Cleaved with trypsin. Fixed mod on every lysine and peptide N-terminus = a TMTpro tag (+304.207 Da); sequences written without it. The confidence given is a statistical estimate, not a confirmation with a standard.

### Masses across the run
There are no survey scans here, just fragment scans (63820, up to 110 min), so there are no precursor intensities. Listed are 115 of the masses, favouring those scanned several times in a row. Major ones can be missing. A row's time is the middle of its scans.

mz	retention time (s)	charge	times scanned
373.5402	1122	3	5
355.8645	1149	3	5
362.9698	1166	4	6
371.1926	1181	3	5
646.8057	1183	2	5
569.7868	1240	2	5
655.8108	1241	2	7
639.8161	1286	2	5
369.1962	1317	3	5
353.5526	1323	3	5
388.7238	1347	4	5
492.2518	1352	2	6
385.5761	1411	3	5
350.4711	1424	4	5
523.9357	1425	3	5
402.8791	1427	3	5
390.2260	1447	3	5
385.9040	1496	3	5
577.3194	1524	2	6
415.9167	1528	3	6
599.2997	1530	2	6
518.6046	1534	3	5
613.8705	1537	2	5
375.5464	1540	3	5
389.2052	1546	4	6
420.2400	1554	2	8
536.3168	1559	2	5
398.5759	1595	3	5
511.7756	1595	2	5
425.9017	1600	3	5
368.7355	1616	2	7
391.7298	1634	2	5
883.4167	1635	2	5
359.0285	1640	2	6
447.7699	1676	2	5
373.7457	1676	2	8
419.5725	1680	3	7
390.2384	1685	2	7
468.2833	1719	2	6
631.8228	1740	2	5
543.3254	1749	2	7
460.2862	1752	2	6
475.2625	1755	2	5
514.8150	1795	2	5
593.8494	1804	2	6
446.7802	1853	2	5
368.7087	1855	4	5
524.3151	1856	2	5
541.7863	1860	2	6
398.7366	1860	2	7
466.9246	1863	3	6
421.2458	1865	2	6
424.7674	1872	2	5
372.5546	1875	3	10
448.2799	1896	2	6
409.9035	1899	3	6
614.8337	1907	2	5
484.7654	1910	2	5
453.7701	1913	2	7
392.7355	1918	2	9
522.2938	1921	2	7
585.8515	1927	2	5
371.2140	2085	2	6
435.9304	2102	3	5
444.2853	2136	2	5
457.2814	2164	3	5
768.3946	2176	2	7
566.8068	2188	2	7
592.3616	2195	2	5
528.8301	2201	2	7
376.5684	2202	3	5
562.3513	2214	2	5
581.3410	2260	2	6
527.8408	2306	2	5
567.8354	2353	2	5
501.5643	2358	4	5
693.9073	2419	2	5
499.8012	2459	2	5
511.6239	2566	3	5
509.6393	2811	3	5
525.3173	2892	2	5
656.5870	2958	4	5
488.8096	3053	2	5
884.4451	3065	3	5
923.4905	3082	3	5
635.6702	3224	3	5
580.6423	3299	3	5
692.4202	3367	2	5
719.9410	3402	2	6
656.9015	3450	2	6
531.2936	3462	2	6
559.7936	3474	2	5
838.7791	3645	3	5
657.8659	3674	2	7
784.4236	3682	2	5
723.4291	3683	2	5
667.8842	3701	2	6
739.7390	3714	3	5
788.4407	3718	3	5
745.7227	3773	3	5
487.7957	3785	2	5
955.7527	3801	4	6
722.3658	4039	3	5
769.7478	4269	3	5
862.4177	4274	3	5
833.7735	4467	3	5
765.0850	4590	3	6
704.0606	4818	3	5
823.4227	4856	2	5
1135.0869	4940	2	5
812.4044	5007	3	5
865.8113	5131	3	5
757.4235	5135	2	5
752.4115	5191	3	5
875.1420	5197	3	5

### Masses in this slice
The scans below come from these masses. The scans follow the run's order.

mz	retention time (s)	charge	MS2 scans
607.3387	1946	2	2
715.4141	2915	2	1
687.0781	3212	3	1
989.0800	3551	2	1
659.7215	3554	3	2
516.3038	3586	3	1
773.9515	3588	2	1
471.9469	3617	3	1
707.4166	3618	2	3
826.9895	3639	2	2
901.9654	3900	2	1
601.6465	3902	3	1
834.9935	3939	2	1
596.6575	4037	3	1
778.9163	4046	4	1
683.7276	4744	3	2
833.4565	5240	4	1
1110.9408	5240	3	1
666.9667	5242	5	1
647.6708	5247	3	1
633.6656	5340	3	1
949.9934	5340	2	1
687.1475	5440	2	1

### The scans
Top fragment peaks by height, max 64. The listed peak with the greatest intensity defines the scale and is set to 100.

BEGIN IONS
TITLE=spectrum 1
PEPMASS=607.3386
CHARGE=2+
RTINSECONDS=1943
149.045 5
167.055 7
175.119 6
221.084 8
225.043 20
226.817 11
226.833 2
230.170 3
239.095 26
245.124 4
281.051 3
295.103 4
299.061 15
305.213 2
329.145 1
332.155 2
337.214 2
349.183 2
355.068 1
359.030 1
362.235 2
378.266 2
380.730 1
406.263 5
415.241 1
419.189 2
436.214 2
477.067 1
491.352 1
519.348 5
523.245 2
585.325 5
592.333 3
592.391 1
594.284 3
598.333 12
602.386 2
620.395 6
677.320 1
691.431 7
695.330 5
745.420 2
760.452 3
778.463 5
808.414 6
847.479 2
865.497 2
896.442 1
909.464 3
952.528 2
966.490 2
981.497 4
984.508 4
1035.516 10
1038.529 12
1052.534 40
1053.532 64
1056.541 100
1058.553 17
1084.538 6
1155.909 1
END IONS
Fragment matches: y1 at 175.12, y2-NH3 at 245.12, cleaved tag at 305.21, y3-NH3 at 332.16, y3 at 349.18, a1 at 378.27, b1 at 406.26, y4-NH3 at 419.19, y4 at 436.21, a2 at 491.35, b2 at 519.35, y5 at 523.25, y6 at 594.28, precursor-H2O 2+ at 598.33, b3-H2O at 602.39, b3 at 620.40, y7-H2O at 677.32, b4 at 691.43, y7 at 695.33, b5-H2O at 760.45, b5 at 778.46, y8 at 808.41, b6-H2O at 847.48, b6 at 865.50, b7 at 952.53
Possible sequences:
1. TLTASSSSR, 99%

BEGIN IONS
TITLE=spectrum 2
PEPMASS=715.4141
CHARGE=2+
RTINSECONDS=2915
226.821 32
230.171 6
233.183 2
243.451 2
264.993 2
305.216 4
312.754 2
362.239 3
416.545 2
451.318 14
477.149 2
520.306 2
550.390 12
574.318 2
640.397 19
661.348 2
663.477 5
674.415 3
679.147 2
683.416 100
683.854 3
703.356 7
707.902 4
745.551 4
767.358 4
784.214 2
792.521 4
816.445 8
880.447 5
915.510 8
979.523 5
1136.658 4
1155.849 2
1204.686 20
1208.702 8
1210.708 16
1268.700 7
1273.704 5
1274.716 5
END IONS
Fragment matches: cleaved tag at 305.22, b1 at 362.24, y1 at 451.32, y2 at 550.39, b3-CH4SO at 574.32, y3 at 663.48, precursor-CH4SO 2+ at 683.42, b4 at 767.36, y4 at 792.52, b5-CH4SO at 816.45, b5 at 880.45, b6 at 979.52
Possible sequences:
1. GM(+15.99)EEIVK, 99%

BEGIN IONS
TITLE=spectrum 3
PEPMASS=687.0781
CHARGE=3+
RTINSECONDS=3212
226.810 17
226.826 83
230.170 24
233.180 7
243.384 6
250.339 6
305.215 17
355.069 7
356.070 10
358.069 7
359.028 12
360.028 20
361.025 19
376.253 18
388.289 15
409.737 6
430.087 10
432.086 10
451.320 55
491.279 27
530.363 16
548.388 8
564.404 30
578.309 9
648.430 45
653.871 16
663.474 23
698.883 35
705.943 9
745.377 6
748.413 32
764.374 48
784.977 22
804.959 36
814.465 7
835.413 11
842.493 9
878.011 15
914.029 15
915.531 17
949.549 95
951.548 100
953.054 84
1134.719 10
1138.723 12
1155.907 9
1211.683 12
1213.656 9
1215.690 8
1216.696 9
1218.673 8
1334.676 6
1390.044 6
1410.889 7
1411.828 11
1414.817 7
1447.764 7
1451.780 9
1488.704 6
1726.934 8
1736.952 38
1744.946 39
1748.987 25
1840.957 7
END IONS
Fragment matches: cleaved tag at 305.22, b1 at 376.25, y1 at 451.32, b2 at 491.28, y4 2+ at 548.39, y2 at 564.40, b3 at 578.31, y6 2+ at 648.43, y3 at 663.47, b8 2+ at 698.88, y7 2+ at 705.94, b9 2+ at 748.41, b5 at 764.37, y9 2+ at 784.98, b10 2+ at 804.96, b6 at 835.41, y10 2+ at 842.49, y7 at 1410.89
Possible sequences:
1. ADSADAEKVIK, 99%

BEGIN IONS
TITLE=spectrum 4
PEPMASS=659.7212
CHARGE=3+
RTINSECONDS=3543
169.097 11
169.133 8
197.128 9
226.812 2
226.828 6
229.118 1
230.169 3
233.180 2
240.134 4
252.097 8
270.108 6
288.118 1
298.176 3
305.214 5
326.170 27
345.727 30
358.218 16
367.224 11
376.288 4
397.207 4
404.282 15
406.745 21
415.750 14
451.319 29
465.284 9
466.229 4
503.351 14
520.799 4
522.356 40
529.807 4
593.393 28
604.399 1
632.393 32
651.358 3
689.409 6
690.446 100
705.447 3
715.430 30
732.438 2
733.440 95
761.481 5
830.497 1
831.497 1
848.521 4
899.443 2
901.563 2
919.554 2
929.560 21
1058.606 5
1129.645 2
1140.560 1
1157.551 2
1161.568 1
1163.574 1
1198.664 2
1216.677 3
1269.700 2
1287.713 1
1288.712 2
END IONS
Fragment matches: int AP at 169.10, int PV-CO at 169.13, int PV at 197.13, int VE at 229.12, int APA at 240.13, int EAS-H2O at 270.11, int EAS at 288.12, int TPV at 298.18, cleaved tag at 305.21, int PVE at 326.17, y4 2+ at 345.73, a1 at 376.29, int PVEA at 397.21, b1 at 404.28, y1 at 451.32, b2 at 503.35, y2 at 522.36, y3 at 593.39, a3 at 604.40, b3 at 632.39, y4 at 690.45, a4 at 705.45, b4-H2O at 715.43, b4 at 733.44, y5 at 761.48, b5 at 830.50, b5 iso1 at 831.50, y6 at 848.52, a6 at 901.56, y7 at 919.55, b6 at 929.56, b7 at 1058.61, b8 at 1129.65, b9-H2O at 1198.66, b9 at 1216.68, b10-H2O at 1269.70, b10 at 1287.71, b10 iso1 at 1288.71
Possible sequences:
1. VVETPVEASAPAAK, 99%

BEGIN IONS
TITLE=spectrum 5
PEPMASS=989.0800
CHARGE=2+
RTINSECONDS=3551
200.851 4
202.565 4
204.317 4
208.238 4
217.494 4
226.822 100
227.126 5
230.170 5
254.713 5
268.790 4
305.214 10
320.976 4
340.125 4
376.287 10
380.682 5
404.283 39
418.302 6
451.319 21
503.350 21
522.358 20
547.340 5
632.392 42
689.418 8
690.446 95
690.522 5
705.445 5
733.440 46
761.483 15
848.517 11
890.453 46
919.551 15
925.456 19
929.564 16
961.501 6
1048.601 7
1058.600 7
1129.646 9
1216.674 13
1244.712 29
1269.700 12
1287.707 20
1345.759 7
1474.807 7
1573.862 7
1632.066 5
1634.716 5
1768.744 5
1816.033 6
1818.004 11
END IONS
Same neutral mass as scan 4, at another charge and at about the same time. Recurring here: that scan's b9, b10, y1, y2, y4, y5, y6 and y7.
Fragment matches: cleaved tag at 305.21, a1 at 376.29, b1 at 404.28, y1 at 451.32, b2 at 503.35, y2 at 522.36, b3 at 632.39, y4 at 690.45, a4 at 705.45, b4 at 733.44, y5 at 761.48, y6 at 848.52, y7 at 919.55, b6 at 929.56, y8 at 1048.60, b7 at 1058.60, b8 at 1129.65, b9 at 1216.67, y10 at 1244.71, b10-H2O at 1269.70, b10 at 1287.71, y11 at 1345.76, y12 at 1474.81, y13 at 1573.86
Possible sequences:
1. VVETPVEASAPAAK, 99%

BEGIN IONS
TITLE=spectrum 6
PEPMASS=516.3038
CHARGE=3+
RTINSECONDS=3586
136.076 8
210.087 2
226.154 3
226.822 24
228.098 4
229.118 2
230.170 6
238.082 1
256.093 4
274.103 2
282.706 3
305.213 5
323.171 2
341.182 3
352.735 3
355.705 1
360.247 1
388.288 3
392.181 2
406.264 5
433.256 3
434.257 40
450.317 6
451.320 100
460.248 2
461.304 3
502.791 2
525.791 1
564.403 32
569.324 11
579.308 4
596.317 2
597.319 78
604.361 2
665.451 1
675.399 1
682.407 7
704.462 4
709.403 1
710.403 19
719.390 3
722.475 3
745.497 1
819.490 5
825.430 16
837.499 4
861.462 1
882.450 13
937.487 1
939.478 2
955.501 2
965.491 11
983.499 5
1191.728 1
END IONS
Fragment matches: imm(Y) at 136.08, int ID at 229.12, int DGT-H2O at 256.09, int DGT at 274.10, y2 2+ at 282.71, cleaved tag at 305.21, y4-H2O 2+ at 352.74, int YID at 392.18, a1 at 406.26, b1 at 434.26, y1 at 451.32, y2 at 564.40, a2 at 569.32, b2-H2O at 579.31, b2 at 597.32, y3 at 665.45, a3 at 682.41, y4-H2O at 704.46, b3 at 710.40, y4 at 722.48, y5-H2O at 819.49, b4 at 825.43, y5 at 837.50, b5 at 882.45, a6 at 955.50, b6-H2O at 965.49, b6 at 983.50
Possible sequences:
1. EYIDGTIK, 99%

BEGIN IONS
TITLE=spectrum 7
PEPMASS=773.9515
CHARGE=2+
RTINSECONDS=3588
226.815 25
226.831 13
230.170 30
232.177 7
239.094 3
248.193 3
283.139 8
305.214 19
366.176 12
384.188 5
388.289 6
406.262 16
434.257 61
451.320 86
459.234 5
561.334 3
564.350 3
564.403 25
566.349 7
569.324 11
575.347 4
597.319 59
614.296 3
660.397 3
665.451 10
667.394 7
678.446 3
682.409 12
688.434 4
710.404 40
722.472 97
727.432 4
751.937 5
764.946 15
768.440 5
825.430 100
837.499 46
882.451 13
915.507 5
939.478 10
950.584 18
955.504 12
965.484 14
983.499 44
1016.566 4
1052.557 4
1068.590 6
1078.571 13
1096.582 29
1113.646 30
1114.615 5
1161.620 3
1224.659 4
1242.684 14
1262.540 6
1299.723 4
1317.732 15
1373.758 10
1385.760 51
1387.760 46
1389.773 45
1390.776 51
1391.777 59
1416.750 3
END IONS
The same neutral mass as scan 6, in a different charge state and at about the same time. Shared peaks include scan 6's b4, b5, b6, y1, y2, y3, y4 and y5.
Fragment matches: cleaved tag at 305.21, a1 at 406.26, b1 at 434.26, y1 at 451.32, y2 at 564.40, a2 at 569.32, b2 at 597.32, y3 at 665.45, a3 at 682.41, b3 at 710.40, y4 at 722.47, precursor-H2O 2+ at 764.95, b4 at 825.43, y5 at 837.50, b5 at 882.45, y6 at 950.58, a6 at 955.50, b6-H2O at 965.48, b6 at 983.50, a7 at 1068.59, b7-H2O at 1078.57, b7 at 1096.58, y7 at 1113.65
Possible sequences:
1. EYIDGTIK, 99%

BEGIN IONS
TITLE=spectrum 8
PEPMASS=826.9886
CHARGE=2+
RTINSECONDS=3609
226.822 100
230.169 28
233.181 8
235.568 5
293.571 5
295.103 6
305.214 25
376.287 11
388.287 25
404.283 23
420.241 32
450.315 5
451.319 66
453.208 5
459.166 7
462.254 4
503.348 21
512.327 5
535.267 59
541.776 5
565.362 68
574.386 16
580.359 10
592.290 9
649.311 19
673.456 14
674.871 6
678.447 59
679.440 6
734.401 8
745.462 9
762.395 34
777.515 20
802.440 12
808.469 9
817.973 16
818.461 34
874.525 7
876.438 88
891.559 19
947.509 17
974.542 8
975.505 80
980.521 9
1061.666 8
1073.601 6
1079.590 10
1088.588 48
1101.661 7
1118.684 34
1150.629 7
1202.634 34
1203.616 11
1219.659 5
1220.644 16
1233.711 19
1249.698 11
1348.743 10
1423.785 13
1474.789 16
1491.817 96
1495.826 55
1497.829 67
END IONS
Fragment matches: cleaved tag at 305.21, a1 at 376.29, b1 at 404.28, y1 at 451.32, y5 2+ at 462.25, b2 at 503.35, b3 at 574.39, y2 at 580.36, b4 at 673.46, y3 at 679.44, y4 at 808.47, precursor-H2O 2+ at 817.97, precursor-NH3 2+ at 818.46, b7 at 974.54, y6 at 980.52, b8 at 1073.60, y7 at 1079.59, y8 at 1150.63, y9 at 1249.70
Possible sequences:
1. VVAVGDQ(+0.98)VEK, 99%

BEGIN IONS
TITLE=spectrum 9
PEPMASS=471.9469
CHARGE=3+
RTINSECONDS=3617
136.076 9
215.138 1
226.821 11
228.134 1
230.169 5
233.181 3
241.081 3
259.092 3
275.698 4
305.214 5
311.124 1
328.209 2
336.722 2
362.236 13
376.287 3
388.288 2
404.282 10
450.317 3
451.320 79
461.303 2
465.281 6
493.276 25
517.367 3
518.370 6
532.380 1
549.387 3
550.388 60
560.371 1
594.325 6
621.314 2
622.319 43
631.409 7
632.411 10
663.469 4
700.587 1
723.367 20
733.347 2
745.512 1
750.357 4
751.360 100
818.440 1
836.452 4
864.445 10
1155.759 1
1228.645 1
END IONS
Compared with scan 2, this peptide measures about 15.99 Da lighter. Recurring here: that scan's b1, y1, y2 and y3. Shifted by that mass: that scan's b4 to 751.36, b5 to 864.45.
Fragment matches: int EE-H2O at 241.08, int EE at 259.09, y2 2+ at 275.70, cleaved tag at 305.21, b1 at 362.24, y1 at 451.32, a2 at 465.28, b2 at 493.28, y2-H2O at 532.38, y2 at 550.39, a3 at 594.33, b3 at 622.32, y3 at 663.47, a4 at 723.37, b4-H2O at 733.35, b4 at 751.36, a5 at 836.45, b5 at 864.45
Possible sequences:
1. GMEEIVK, 99%

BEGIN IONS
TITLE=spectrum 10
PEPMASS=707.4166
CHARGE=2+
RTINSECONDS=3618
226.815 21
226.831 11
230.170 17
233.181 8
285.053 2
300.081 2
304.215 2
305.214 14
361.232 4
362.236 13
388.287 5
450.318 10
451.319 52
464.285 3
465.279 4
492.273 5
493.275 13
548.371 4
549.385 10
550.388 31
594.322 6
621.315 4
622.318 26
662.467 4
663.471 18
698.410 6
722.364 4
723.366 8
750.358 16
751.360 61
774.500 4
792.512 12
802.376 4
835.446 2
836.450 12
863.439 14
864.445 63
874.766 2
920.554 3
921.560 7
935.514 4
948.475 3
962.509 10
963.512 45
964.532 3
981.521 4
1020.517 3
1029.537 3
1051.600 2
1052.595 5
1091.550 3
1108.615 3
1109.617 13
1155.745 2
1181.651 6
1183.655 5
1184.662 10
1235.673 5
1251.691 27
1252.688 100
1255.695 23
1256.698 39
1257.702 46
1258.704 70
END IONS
The same neutral mass as scan 9, at another charge and at about the same time. Shared peaks include that scan's b1, b2, b3, b4, b5, y1, y2 and y3.
Fragment matches: cleaved tag at 305.21, b1 at 362.24, y1 at 451.32, a2 at 465.28, b2 at 493.28, y2 at 550.39, a3 at 594.32, b3 at 622.32, y3 at 663.47, precursor-H2O 2+ at 698.41, a4 at 723.37, b4 at 751.36, y4-H2O at 774.50, y4 at 792.51, a5 at 836.45, b5 at 864.45, y5 at 921.56, a6 at 935.51, b6 at 963.51, y6 at 1052.60
Possible sequences:
1. GMEEIVK, 99%

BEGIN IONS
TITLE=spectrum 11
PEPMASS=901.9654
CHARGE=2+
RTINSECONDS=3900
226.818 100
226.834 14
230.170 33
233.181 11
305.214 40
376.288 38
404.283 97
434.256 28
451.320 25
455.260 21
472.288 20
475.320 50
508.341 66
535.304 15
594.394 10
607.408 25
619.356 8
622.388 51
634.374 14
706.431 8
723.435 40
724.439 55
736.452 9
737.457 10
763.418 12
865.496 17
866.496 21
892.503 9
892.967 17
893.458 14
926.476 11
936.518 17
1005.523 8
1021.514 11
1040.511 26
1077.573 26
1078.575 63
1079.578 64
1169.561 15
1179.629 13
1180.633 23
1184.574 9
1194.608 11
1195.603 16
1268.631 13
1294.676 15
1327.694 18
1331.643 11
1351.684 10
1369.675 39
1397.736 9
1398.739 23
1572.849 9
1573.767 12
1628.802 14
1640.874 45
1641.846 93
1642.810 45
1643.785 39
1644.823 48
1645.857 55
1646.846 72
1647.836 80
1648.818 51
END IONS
Fragment matches: cleaved tag at 305.21, b1 at 434.26, y4-NH3 at 455.26, y4 at 472.29, b2 at 535.30, y5 at 619.36, b3 at 634.37, b4 at 763.42, precursor-H2O 2+ at 892.97, precursor-NH3 2+ at 893.46, y8 at 926.48, b7 at 1021.51, y9 at 1040.51, y10 at 1169.56, b8 at 1184.57, y11 at 1268.63, b9 at 1331.64, y12 at 1369.68, b12 at 1628.80
Possible sequences:
1. ETVENGSYFPLSR, 99%

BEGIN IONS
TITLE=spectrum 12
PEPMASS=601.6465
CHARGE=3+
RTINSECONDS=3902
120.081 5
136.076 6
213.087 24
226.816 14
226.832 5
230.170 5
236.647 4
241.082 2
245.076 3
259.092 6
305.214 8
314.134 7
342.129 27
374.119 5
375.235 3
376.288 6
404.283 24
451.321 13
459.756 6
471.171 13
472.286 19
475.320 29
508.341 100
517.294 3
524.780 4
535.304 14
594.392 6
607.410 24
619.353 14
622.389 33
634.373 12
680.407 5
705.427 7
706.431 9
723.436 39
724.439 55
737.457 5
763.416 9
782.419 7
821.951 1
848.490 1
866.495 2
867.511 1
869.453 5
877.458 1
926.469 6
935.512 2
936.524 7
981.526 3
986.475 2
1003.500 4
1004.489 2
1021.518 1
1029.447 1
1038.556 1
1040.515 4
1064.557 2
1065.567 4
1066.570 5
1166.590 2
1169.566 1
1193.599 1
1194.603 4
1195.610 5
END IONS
Same neutral mass as scan 11, at another charge and at about the same time. The peaks in common include that scan's b3, b4, b7, y4, y5, y8, y9 and y10.
Fragment matches: imm(F) at 120.08, imm(Y) at 136.08, y4 2+ at 236.65, cleaved tag at 305.21, y3 at 375.24, y4 at 472.29, b2-H2O at 517.29, b2 at 535.30, y5 at 619.35, b3 at 634.37, b4 at 763.42, y6 at 782.42, y7 at 869.45, b5 at 877.46, y8 at 926.47, b7-H2O at 1003.50, b7-NH3 at 1004.49, b7 at 1021.52, y9 at 1040.52, y10 at 1169.57
Possible sequences:
1. ETVENGSYFPLSR, 99%

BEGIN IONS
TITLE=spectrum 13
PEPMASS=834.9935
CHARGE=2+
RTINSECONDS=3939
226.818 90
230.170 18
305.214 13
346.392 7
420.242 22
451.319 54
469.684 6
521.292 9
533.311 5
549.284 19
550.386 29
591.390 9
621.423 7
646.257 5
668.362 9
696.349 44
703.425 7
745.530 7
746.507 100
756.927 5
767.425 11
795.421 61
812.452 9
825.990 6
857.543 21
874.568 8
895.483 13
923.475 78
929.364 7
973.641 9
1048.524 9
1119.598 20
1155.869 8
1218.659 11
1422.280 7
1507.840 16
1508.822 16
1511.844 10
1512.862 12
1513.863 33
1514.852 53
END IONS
Fragment matches: cleaved tag at 305.21, b1 at 420.24, y1 at 451.32, a2 at 521.29, b2 at 549.28, y2 at 550.39, a3 at 668.36, b3 at 696.35, y4 at 746.51, a4 at 767.43, b4 at 795.42, precursor-H2O 2+ at 825.99, y5-NH3 at 857.54, y5 at 874.57, a5 at 895.48, b5 at 923.48, y6 at 973.64, b7 at 1119.60, b8 at 1218.66
Possible sequences:
1. DQ(+0.98)FVQPVVK, 99%

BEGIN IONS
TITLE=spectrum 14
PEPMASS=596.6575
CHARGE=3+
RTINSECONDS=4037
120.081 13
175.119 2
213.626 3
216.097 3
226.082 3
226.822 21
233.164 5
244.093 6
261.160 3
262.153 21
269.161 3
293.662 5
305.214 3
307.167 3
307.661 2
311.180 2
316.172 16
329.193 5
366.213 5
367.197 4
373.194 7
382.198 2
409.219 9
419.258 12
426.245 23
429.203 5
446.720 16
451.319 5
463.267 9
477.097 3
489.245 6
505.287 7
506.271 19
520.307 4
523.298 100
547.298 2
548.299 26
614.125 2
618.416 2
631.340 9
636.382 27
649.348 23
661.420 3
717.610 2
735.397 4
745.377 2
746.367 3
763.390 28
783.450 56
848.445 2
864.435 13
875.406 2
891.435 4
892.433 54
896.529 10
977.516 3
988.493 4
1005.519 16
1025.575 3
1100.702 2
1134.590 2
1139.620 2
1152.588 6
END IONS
Fragment matches: imm(F) at 120.08, y1 at 175.12, y4 2+ at 213.63, int TN at 216.10, int NE-H2O at 226.08, int LF-CO at 233.16, int NE at 244.09, int LF at 261.16, y5 2+ at 262.15, cleaved tag at 305.21, y3-H2O at 311.18, y3 at 329.19, y4-NH3 at 409.22, b1 at 419.26, y4 at 426.25, y5-NH3 at 506.27, a2 at 520.31, y5 at 523.30, b2 at 548.30, b3-H2O at 631.34, y6 at 636.38, b3 at 649.35, a4 at 735.40, b4-H2O at 745.38, b4-NH3 at 746.37, b4 at 763.39, y7 at 783.45, a5 at 864.44, b5-NH3 at 875.41, b5 at 892.43, y8 at 896.53, a6 at 977.52, b6-NH3 at 988.49, b6 at 1005.52, y9 at 1025.58, y10 at 1139.62, b7 at 1152.59
Possible sequences:
1. NETNELFIPPGPR, 99%

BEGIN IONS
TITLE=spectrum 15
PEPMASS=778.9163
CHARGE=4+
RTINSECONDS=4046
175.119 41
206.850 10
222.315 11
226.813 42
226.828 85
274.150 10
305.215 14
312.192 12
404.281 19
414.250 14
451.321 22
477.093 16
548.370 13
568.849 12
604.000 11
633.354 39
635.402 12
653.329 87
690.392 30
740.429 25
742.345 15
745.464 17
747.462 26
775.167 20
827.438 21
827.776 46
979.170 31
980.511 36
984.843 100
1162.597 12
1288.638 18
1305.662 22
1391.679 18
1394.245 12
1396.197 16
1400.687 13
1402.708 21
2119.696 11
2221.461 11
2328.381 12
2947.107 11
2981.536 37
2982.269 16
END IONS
Fragment matches: y1 at 175.12, y4 2+ at 274.15, cleaved tag at 305.22, b1 at 404.28, b5 2+ at 568.85, b3 at 633.35, y11 2+ at 653.33, b7 2+ at 690.39, y6-NH3 at 742.35, y19 3+ at 827.44, y19 3+ iso1 at 827.78, y11-NH3 at 1288.64, y11 at 1305.66
Possible sequences:
1. VNDAKENVLTDGIQTFPDRTDR, 90%

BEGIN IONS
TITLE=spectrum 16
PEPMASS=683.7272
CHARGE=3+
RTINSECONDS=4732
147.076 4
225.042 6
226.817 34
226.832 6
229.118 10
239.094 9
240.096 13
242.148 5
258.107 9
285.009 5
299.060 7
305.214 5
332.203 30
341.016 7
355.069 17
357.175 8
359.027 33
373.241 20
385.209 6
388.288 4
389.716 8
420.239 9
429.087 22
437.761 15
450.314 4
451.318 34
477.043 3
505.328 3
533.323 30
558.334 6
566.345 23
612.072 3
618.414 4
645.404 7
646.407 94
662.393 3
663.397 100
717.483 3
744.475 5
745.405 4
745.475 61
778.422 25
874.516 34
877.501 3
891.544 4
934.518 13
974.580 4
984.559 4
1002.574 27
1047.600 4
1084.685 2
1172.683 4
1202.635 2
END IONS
Fragment matches: int VE at 229.12, int EQ-H2O at 240.10, int QL at 242.15, int EQ at 258.11, cleaved tag at 305.21, y3 2+ at 332.20, int VEQ at 357.18, int LGVD at 385.21, y4 2+ at 389.72, b1 at 420.24, y1 at 451.32, a2 at 505.33, b2 at 533.32, y2 at 566.35, a3 at 618.41, b3 at 646.41, y3 at 663.40, a4 at 717.48, b4 at 745.48, y4 at 778.42, b5 at 874.52, y6 at 934.52, a6 at 974.58, b6-H2O at 984.56, b6 at 1002.57, y7 at 1047.60, b8 at 1172.68
Possible sequences:
1. DIIVEQLGVDPDK, 99%

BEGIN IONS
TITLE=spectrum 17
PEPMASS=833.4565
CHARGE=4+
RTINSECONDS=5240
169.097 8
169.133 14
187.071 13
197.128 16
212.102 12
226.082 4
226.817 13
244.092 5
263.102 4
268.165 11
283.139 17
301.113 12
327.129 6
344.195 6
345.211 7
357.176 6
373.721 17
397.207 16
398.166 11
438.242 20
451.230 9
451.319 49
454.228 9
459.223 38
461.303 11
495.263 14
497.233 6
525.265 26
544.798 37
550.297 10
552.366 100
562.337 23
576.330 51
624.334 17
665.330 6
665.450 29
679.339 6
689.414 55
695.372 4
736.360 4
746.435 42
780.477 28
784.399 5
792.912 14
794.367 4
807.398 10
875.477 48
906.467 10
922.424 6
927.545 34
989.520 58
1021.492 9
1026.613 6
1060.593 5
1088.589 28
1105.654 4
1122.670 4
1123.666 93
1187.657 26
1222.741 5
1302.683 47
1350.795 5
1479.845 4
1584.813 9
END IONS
Fragment matches: int AP at 169.10, int VP-CO at 169.13, int GE at 187.07, int VP at 197.13, int PN at 212.10, int EN-H2O at 226.08, int EN at 244.09, int FD at 263.10, int PAV at 268.17, int PNA at 283.14, int GEN at 301.11, int DPN at 327.13, int PVF at 344.20, int AVEG at 357.18, int PAVE at 397.21, int DPNA at 398.17, int PNAPA at 451.23, y1 at 451.32, int PAVEG at 454.23, int PVFD at 459.22, b2 at 461.30, int PAVEGA at 525.27, int PNAPAV at 550.30, y2 at 552.37, y7 2+ at 562.34, b3 at 576.33, y3 at 665.45, b4 at 689.41, b5 at 746.44, y4 at 780.48, b6 at 875.48, y5 at 927.55, b7 at 989.52, y6 at 1026.61, a8 at 1060.59, b8 at 1088.59, y7-H2O at 1105.65, y7 at 1123.67, b9 at 1187.66, y8 at 1222.74, b10 at 1302.68, y10 at 1350.80, y11 at 1479.85, b13 at 1584.81
Possible sequences:
1. GVDLGENVVDPNAPAVEGAVPVFDITK, 99%

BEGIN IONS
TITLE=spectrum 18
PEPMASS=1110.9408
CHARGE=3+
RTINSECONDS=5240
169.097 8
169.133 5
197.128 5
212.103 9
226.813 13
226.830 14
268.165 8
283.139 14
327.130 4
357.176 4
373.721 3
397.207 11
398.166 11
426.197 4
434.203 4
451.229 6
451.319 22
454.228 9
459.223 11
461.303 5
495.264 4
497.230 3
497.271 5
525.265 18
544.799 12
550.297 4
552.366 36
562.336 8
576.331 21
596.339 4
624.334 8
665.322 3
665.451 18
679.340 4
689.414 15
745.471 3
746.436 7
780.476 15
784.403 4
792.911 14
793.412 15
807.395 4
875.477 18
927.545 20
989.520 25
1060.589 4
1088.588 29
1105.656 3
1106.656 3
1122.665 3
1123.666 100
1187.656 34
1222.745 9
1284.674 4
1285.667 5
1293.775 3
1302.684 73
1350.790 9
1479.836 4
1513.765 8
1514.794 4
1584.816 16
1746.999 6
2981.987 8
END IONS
The same neutral mass as scan 17, at another charge and at about the same time. Shared peaks include that scan's y3, y4, y5, y7, y7 2+, y8, y10 and y11.
Fragment matches: int AP at 169.10, int VP-CO at 169.13, int VP at 197.13, int PN at 212.10, int PAV at 268.17, int PNA at 283.14, int DPN at 327.13, int AVEG at 357.18, int PAVE at 397.21, int DPNA at 398.17, int VDPN at 426.20, int PNAPA at 451.23, y1 at 451.32, int PAVEG at 454.23, int PVFD at 459.22, b2 at 461.30, int PAVEGA at 525.27, int PNAPAV at 550.30, y2 at 552.37, y7 2+ at 562.34, b3 at 576.33, y3 at 665.45, b4 at 689.41, b5 at 746.44, y4 at 780.48, b6 at 875.48, y5 at 927.55, b7 at 989.52, a8 at 1060.59, b8 at 1088.59, y7-H2O at 1105.66, y7-H2O iso1 at 1106.66, y7 at 1123.67, b9 at 1187.66, y8 at 1222.75, b10-H2O at 1284.67, b10-NH3 at 1285.67, y9 at 1293.78, b10 at 1302.68, y10 at 1350.79, y11 at 1479.84, b12 at 1513.77, b13 at 1584.82, y14 at 1747.00
Possible sequences:
1. GVDLGENVVDPNAPAVEGAVPVFDITK, 99%

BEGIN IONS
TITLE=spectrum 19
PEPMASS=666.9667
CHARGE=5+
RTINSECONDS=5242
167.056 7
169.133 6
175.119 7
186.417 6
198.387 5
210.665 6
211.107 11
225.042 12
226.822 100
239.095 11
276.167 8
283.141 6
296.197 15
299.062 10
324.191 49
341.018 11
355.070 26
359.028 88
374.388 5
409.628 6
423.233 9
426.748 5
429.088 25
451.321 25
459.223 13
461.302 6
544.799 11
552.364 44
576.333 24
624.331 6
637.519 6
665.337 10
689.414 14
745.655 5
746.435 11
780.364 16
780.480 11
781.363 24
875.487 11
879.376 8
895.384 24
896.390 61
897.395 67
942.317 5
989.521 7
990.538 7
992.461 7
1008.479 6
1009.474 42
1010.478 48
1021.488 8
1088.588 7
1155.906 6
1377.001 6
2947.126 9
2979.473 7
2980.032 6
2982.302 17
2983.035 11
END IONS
Same neutral mass as scan 17, at another charge and at about the same time. The peaks in common include that scan's b4, b5, b6, b7, b8, y1, y2 and y4.
Fragment matches: y1 at 451.32, b2 at 461.30, y2 at 552.36, b3 at 576.33, b4 at 689.41, b5 at 746.44, y4 at 780.48, b6 at 875.49, b7 at 989.52, b8 at 1088.59
Possible sequences:
1. GVDLGENVVDPNAPAVEGAVPVFDITK, 90%

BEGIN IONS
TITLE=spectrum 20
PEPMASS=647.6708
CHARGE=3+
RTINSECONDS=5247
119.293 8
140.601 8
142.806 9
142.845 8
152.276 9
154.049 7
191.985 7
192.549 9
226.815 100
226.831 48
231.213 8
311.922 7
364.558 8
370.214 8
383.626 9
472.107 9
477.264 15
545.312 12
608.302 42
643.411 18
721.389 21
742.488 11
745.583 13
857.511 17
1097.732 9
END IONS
Fragment matches: b2 at 477.26, b3 at 608.30, y5 at 643.41, b4 at 721.39, y6 at 742.49, y7 at 857.51
Possible sequences:
1. GDMLSM(+15.99)EDVLEILR, 90%

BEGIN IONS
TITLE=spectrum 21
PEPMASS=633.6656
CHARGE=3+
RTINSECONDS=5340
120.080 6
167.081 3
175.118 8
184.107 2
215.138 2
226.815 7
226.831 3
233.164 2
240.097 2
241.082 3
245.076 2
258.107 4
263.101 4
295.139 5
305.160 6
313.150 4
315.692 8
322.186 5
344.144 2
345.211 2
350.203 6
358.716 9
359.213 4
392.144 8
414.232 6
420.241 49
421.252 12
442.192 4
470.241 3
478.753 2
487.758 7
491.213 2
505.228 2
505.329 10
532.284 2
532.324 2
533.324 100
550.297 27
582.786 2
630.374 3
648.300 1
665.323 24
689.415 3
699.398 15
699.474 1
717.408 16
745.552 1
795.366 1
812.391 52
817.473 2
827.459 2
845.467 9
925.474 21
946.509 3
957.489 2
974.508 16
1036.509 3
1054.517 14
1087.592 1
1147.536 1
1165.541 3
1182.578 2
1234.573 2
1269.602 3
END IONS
Fragment matches: imm(F) at 120.08, y1 at 175.12, int QE-H2O at 240.10, int DE at 245.08, int QE at 258.11, int FD at 263.10, int PSQ-H2O at 295.14, y2-NH3 at 305.16, int PSQ at 313.15, y2 at 322.19, int DEV at 344.14, int FDE at 392.14, b1 at 420.24, y3 at 421.25, int PSQE at 442.19, int FDEV at 491.21, int EIFD at 505.23, a2 at 505.33, y4-H2O at 532.28, b2 at 533.32, y4 at 550.30, y9-H2O 2+ at 582.79, b3 at 630.37, y5-NH3 at 648.30, y5 at 665.32, a4 at 689.42, b4-H2O at 699.40, b4 at 717.41, y6-NH3 at 795.37, y6 at 812.39, a5 at 817.47, b5-H2O at 827.46, b5 at 845.47, y7 at 925.47, a6 at 946.51, b6-NH3 at 957.49, b6 at 974.51, y8-H2O at 1036.51, y8 at 1054.52, b7 at 1087.59, y9-NH3 at 1165.54, y9 at 1182.58, y10 at 1269.60
Possible sequences:
1. DLPSQEIFDEVFR, 99%

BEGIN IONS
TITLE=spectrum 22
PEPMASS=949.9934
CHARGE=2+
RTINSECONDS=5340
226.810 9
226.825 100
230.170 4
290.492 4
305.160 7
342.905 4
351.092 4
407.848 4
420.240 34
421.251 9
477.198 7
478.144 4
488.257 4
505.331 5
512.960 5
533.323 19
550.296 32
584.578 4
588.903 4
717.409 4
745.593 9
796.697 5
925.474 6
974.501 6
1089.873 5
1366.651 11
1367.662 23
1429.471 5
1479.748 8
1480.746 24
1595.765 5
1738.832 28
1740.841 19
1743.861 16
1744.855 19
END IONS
The same neutral mass as scan 21, at another charge and at about the same time. The peaks in common include that scan's b1, b2, b4, b6, y3, y4 and y7.
Fragment matches: y2-NH3 at 305.16, b1 at 420.24, y3 at 421.25, a2 at 505.33, b2 at 533.32, y4 at 550.30, b4 at 717.41, y7 at 925.47, b6 at 974.50, y11 at 1366.65, y12 at 1479.75
Possible sequences:
1. DLPSQEIFDEVFR, 99%

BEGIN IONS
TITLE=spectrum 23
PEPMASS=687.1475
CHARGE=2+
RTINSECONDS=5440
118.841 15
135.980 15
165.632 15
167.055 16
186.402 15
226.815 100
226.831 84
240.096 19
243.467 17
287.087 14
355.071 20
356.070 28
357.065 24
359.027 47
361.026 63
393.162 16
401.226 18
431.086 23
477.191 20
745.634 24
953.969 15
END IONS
Fragment matches: none
Possible sequences: no peptide assigned

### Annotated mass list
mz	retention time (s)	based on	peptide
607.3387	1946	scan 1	TLTASSSSR
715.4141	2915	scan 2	GM(+15.99)EEIVK
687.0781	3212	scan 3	ADSADAEKVIK
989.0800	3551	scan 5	VVETPVEASAPAAK
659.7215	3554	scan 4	VVETPVEASAPAAK
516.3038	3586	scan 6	EYIDGTIK
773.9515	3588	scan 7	EYIDGTIK
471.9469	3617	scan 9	GMEEIVK
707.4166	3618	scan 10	GMEEIVK
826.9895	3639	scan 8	VVAVGDQ(+0.98)VEK
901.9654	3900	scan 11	ETVENGSYFPLSR
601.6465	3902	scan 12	ETVENGSYFPLSR
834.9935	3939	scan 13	DQ(+0.98)FVQPVVK
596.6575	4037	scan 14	NETNELFIPPGPR
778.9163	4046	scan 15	VNDAKENVLTDGIQTFPDRTDR
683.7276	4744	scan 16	DIIVEQLGVDPDK
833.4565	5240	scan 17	GVDLGENVVDPNAPAVEGAVPVFDITK
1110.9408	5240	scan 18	GVDLGENVVDPNAPAVEGAVPVFDITK
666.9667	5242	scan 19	GVDLGENVVDPNAPAVEGAVPVFDITK
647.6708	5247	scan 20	GDMLSM(+15.99)EDVLEILR
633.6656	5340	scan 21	DLPSQEIFDEVFR
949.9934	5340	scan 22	DLPSQEIFDEVFR
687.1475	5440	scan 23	no label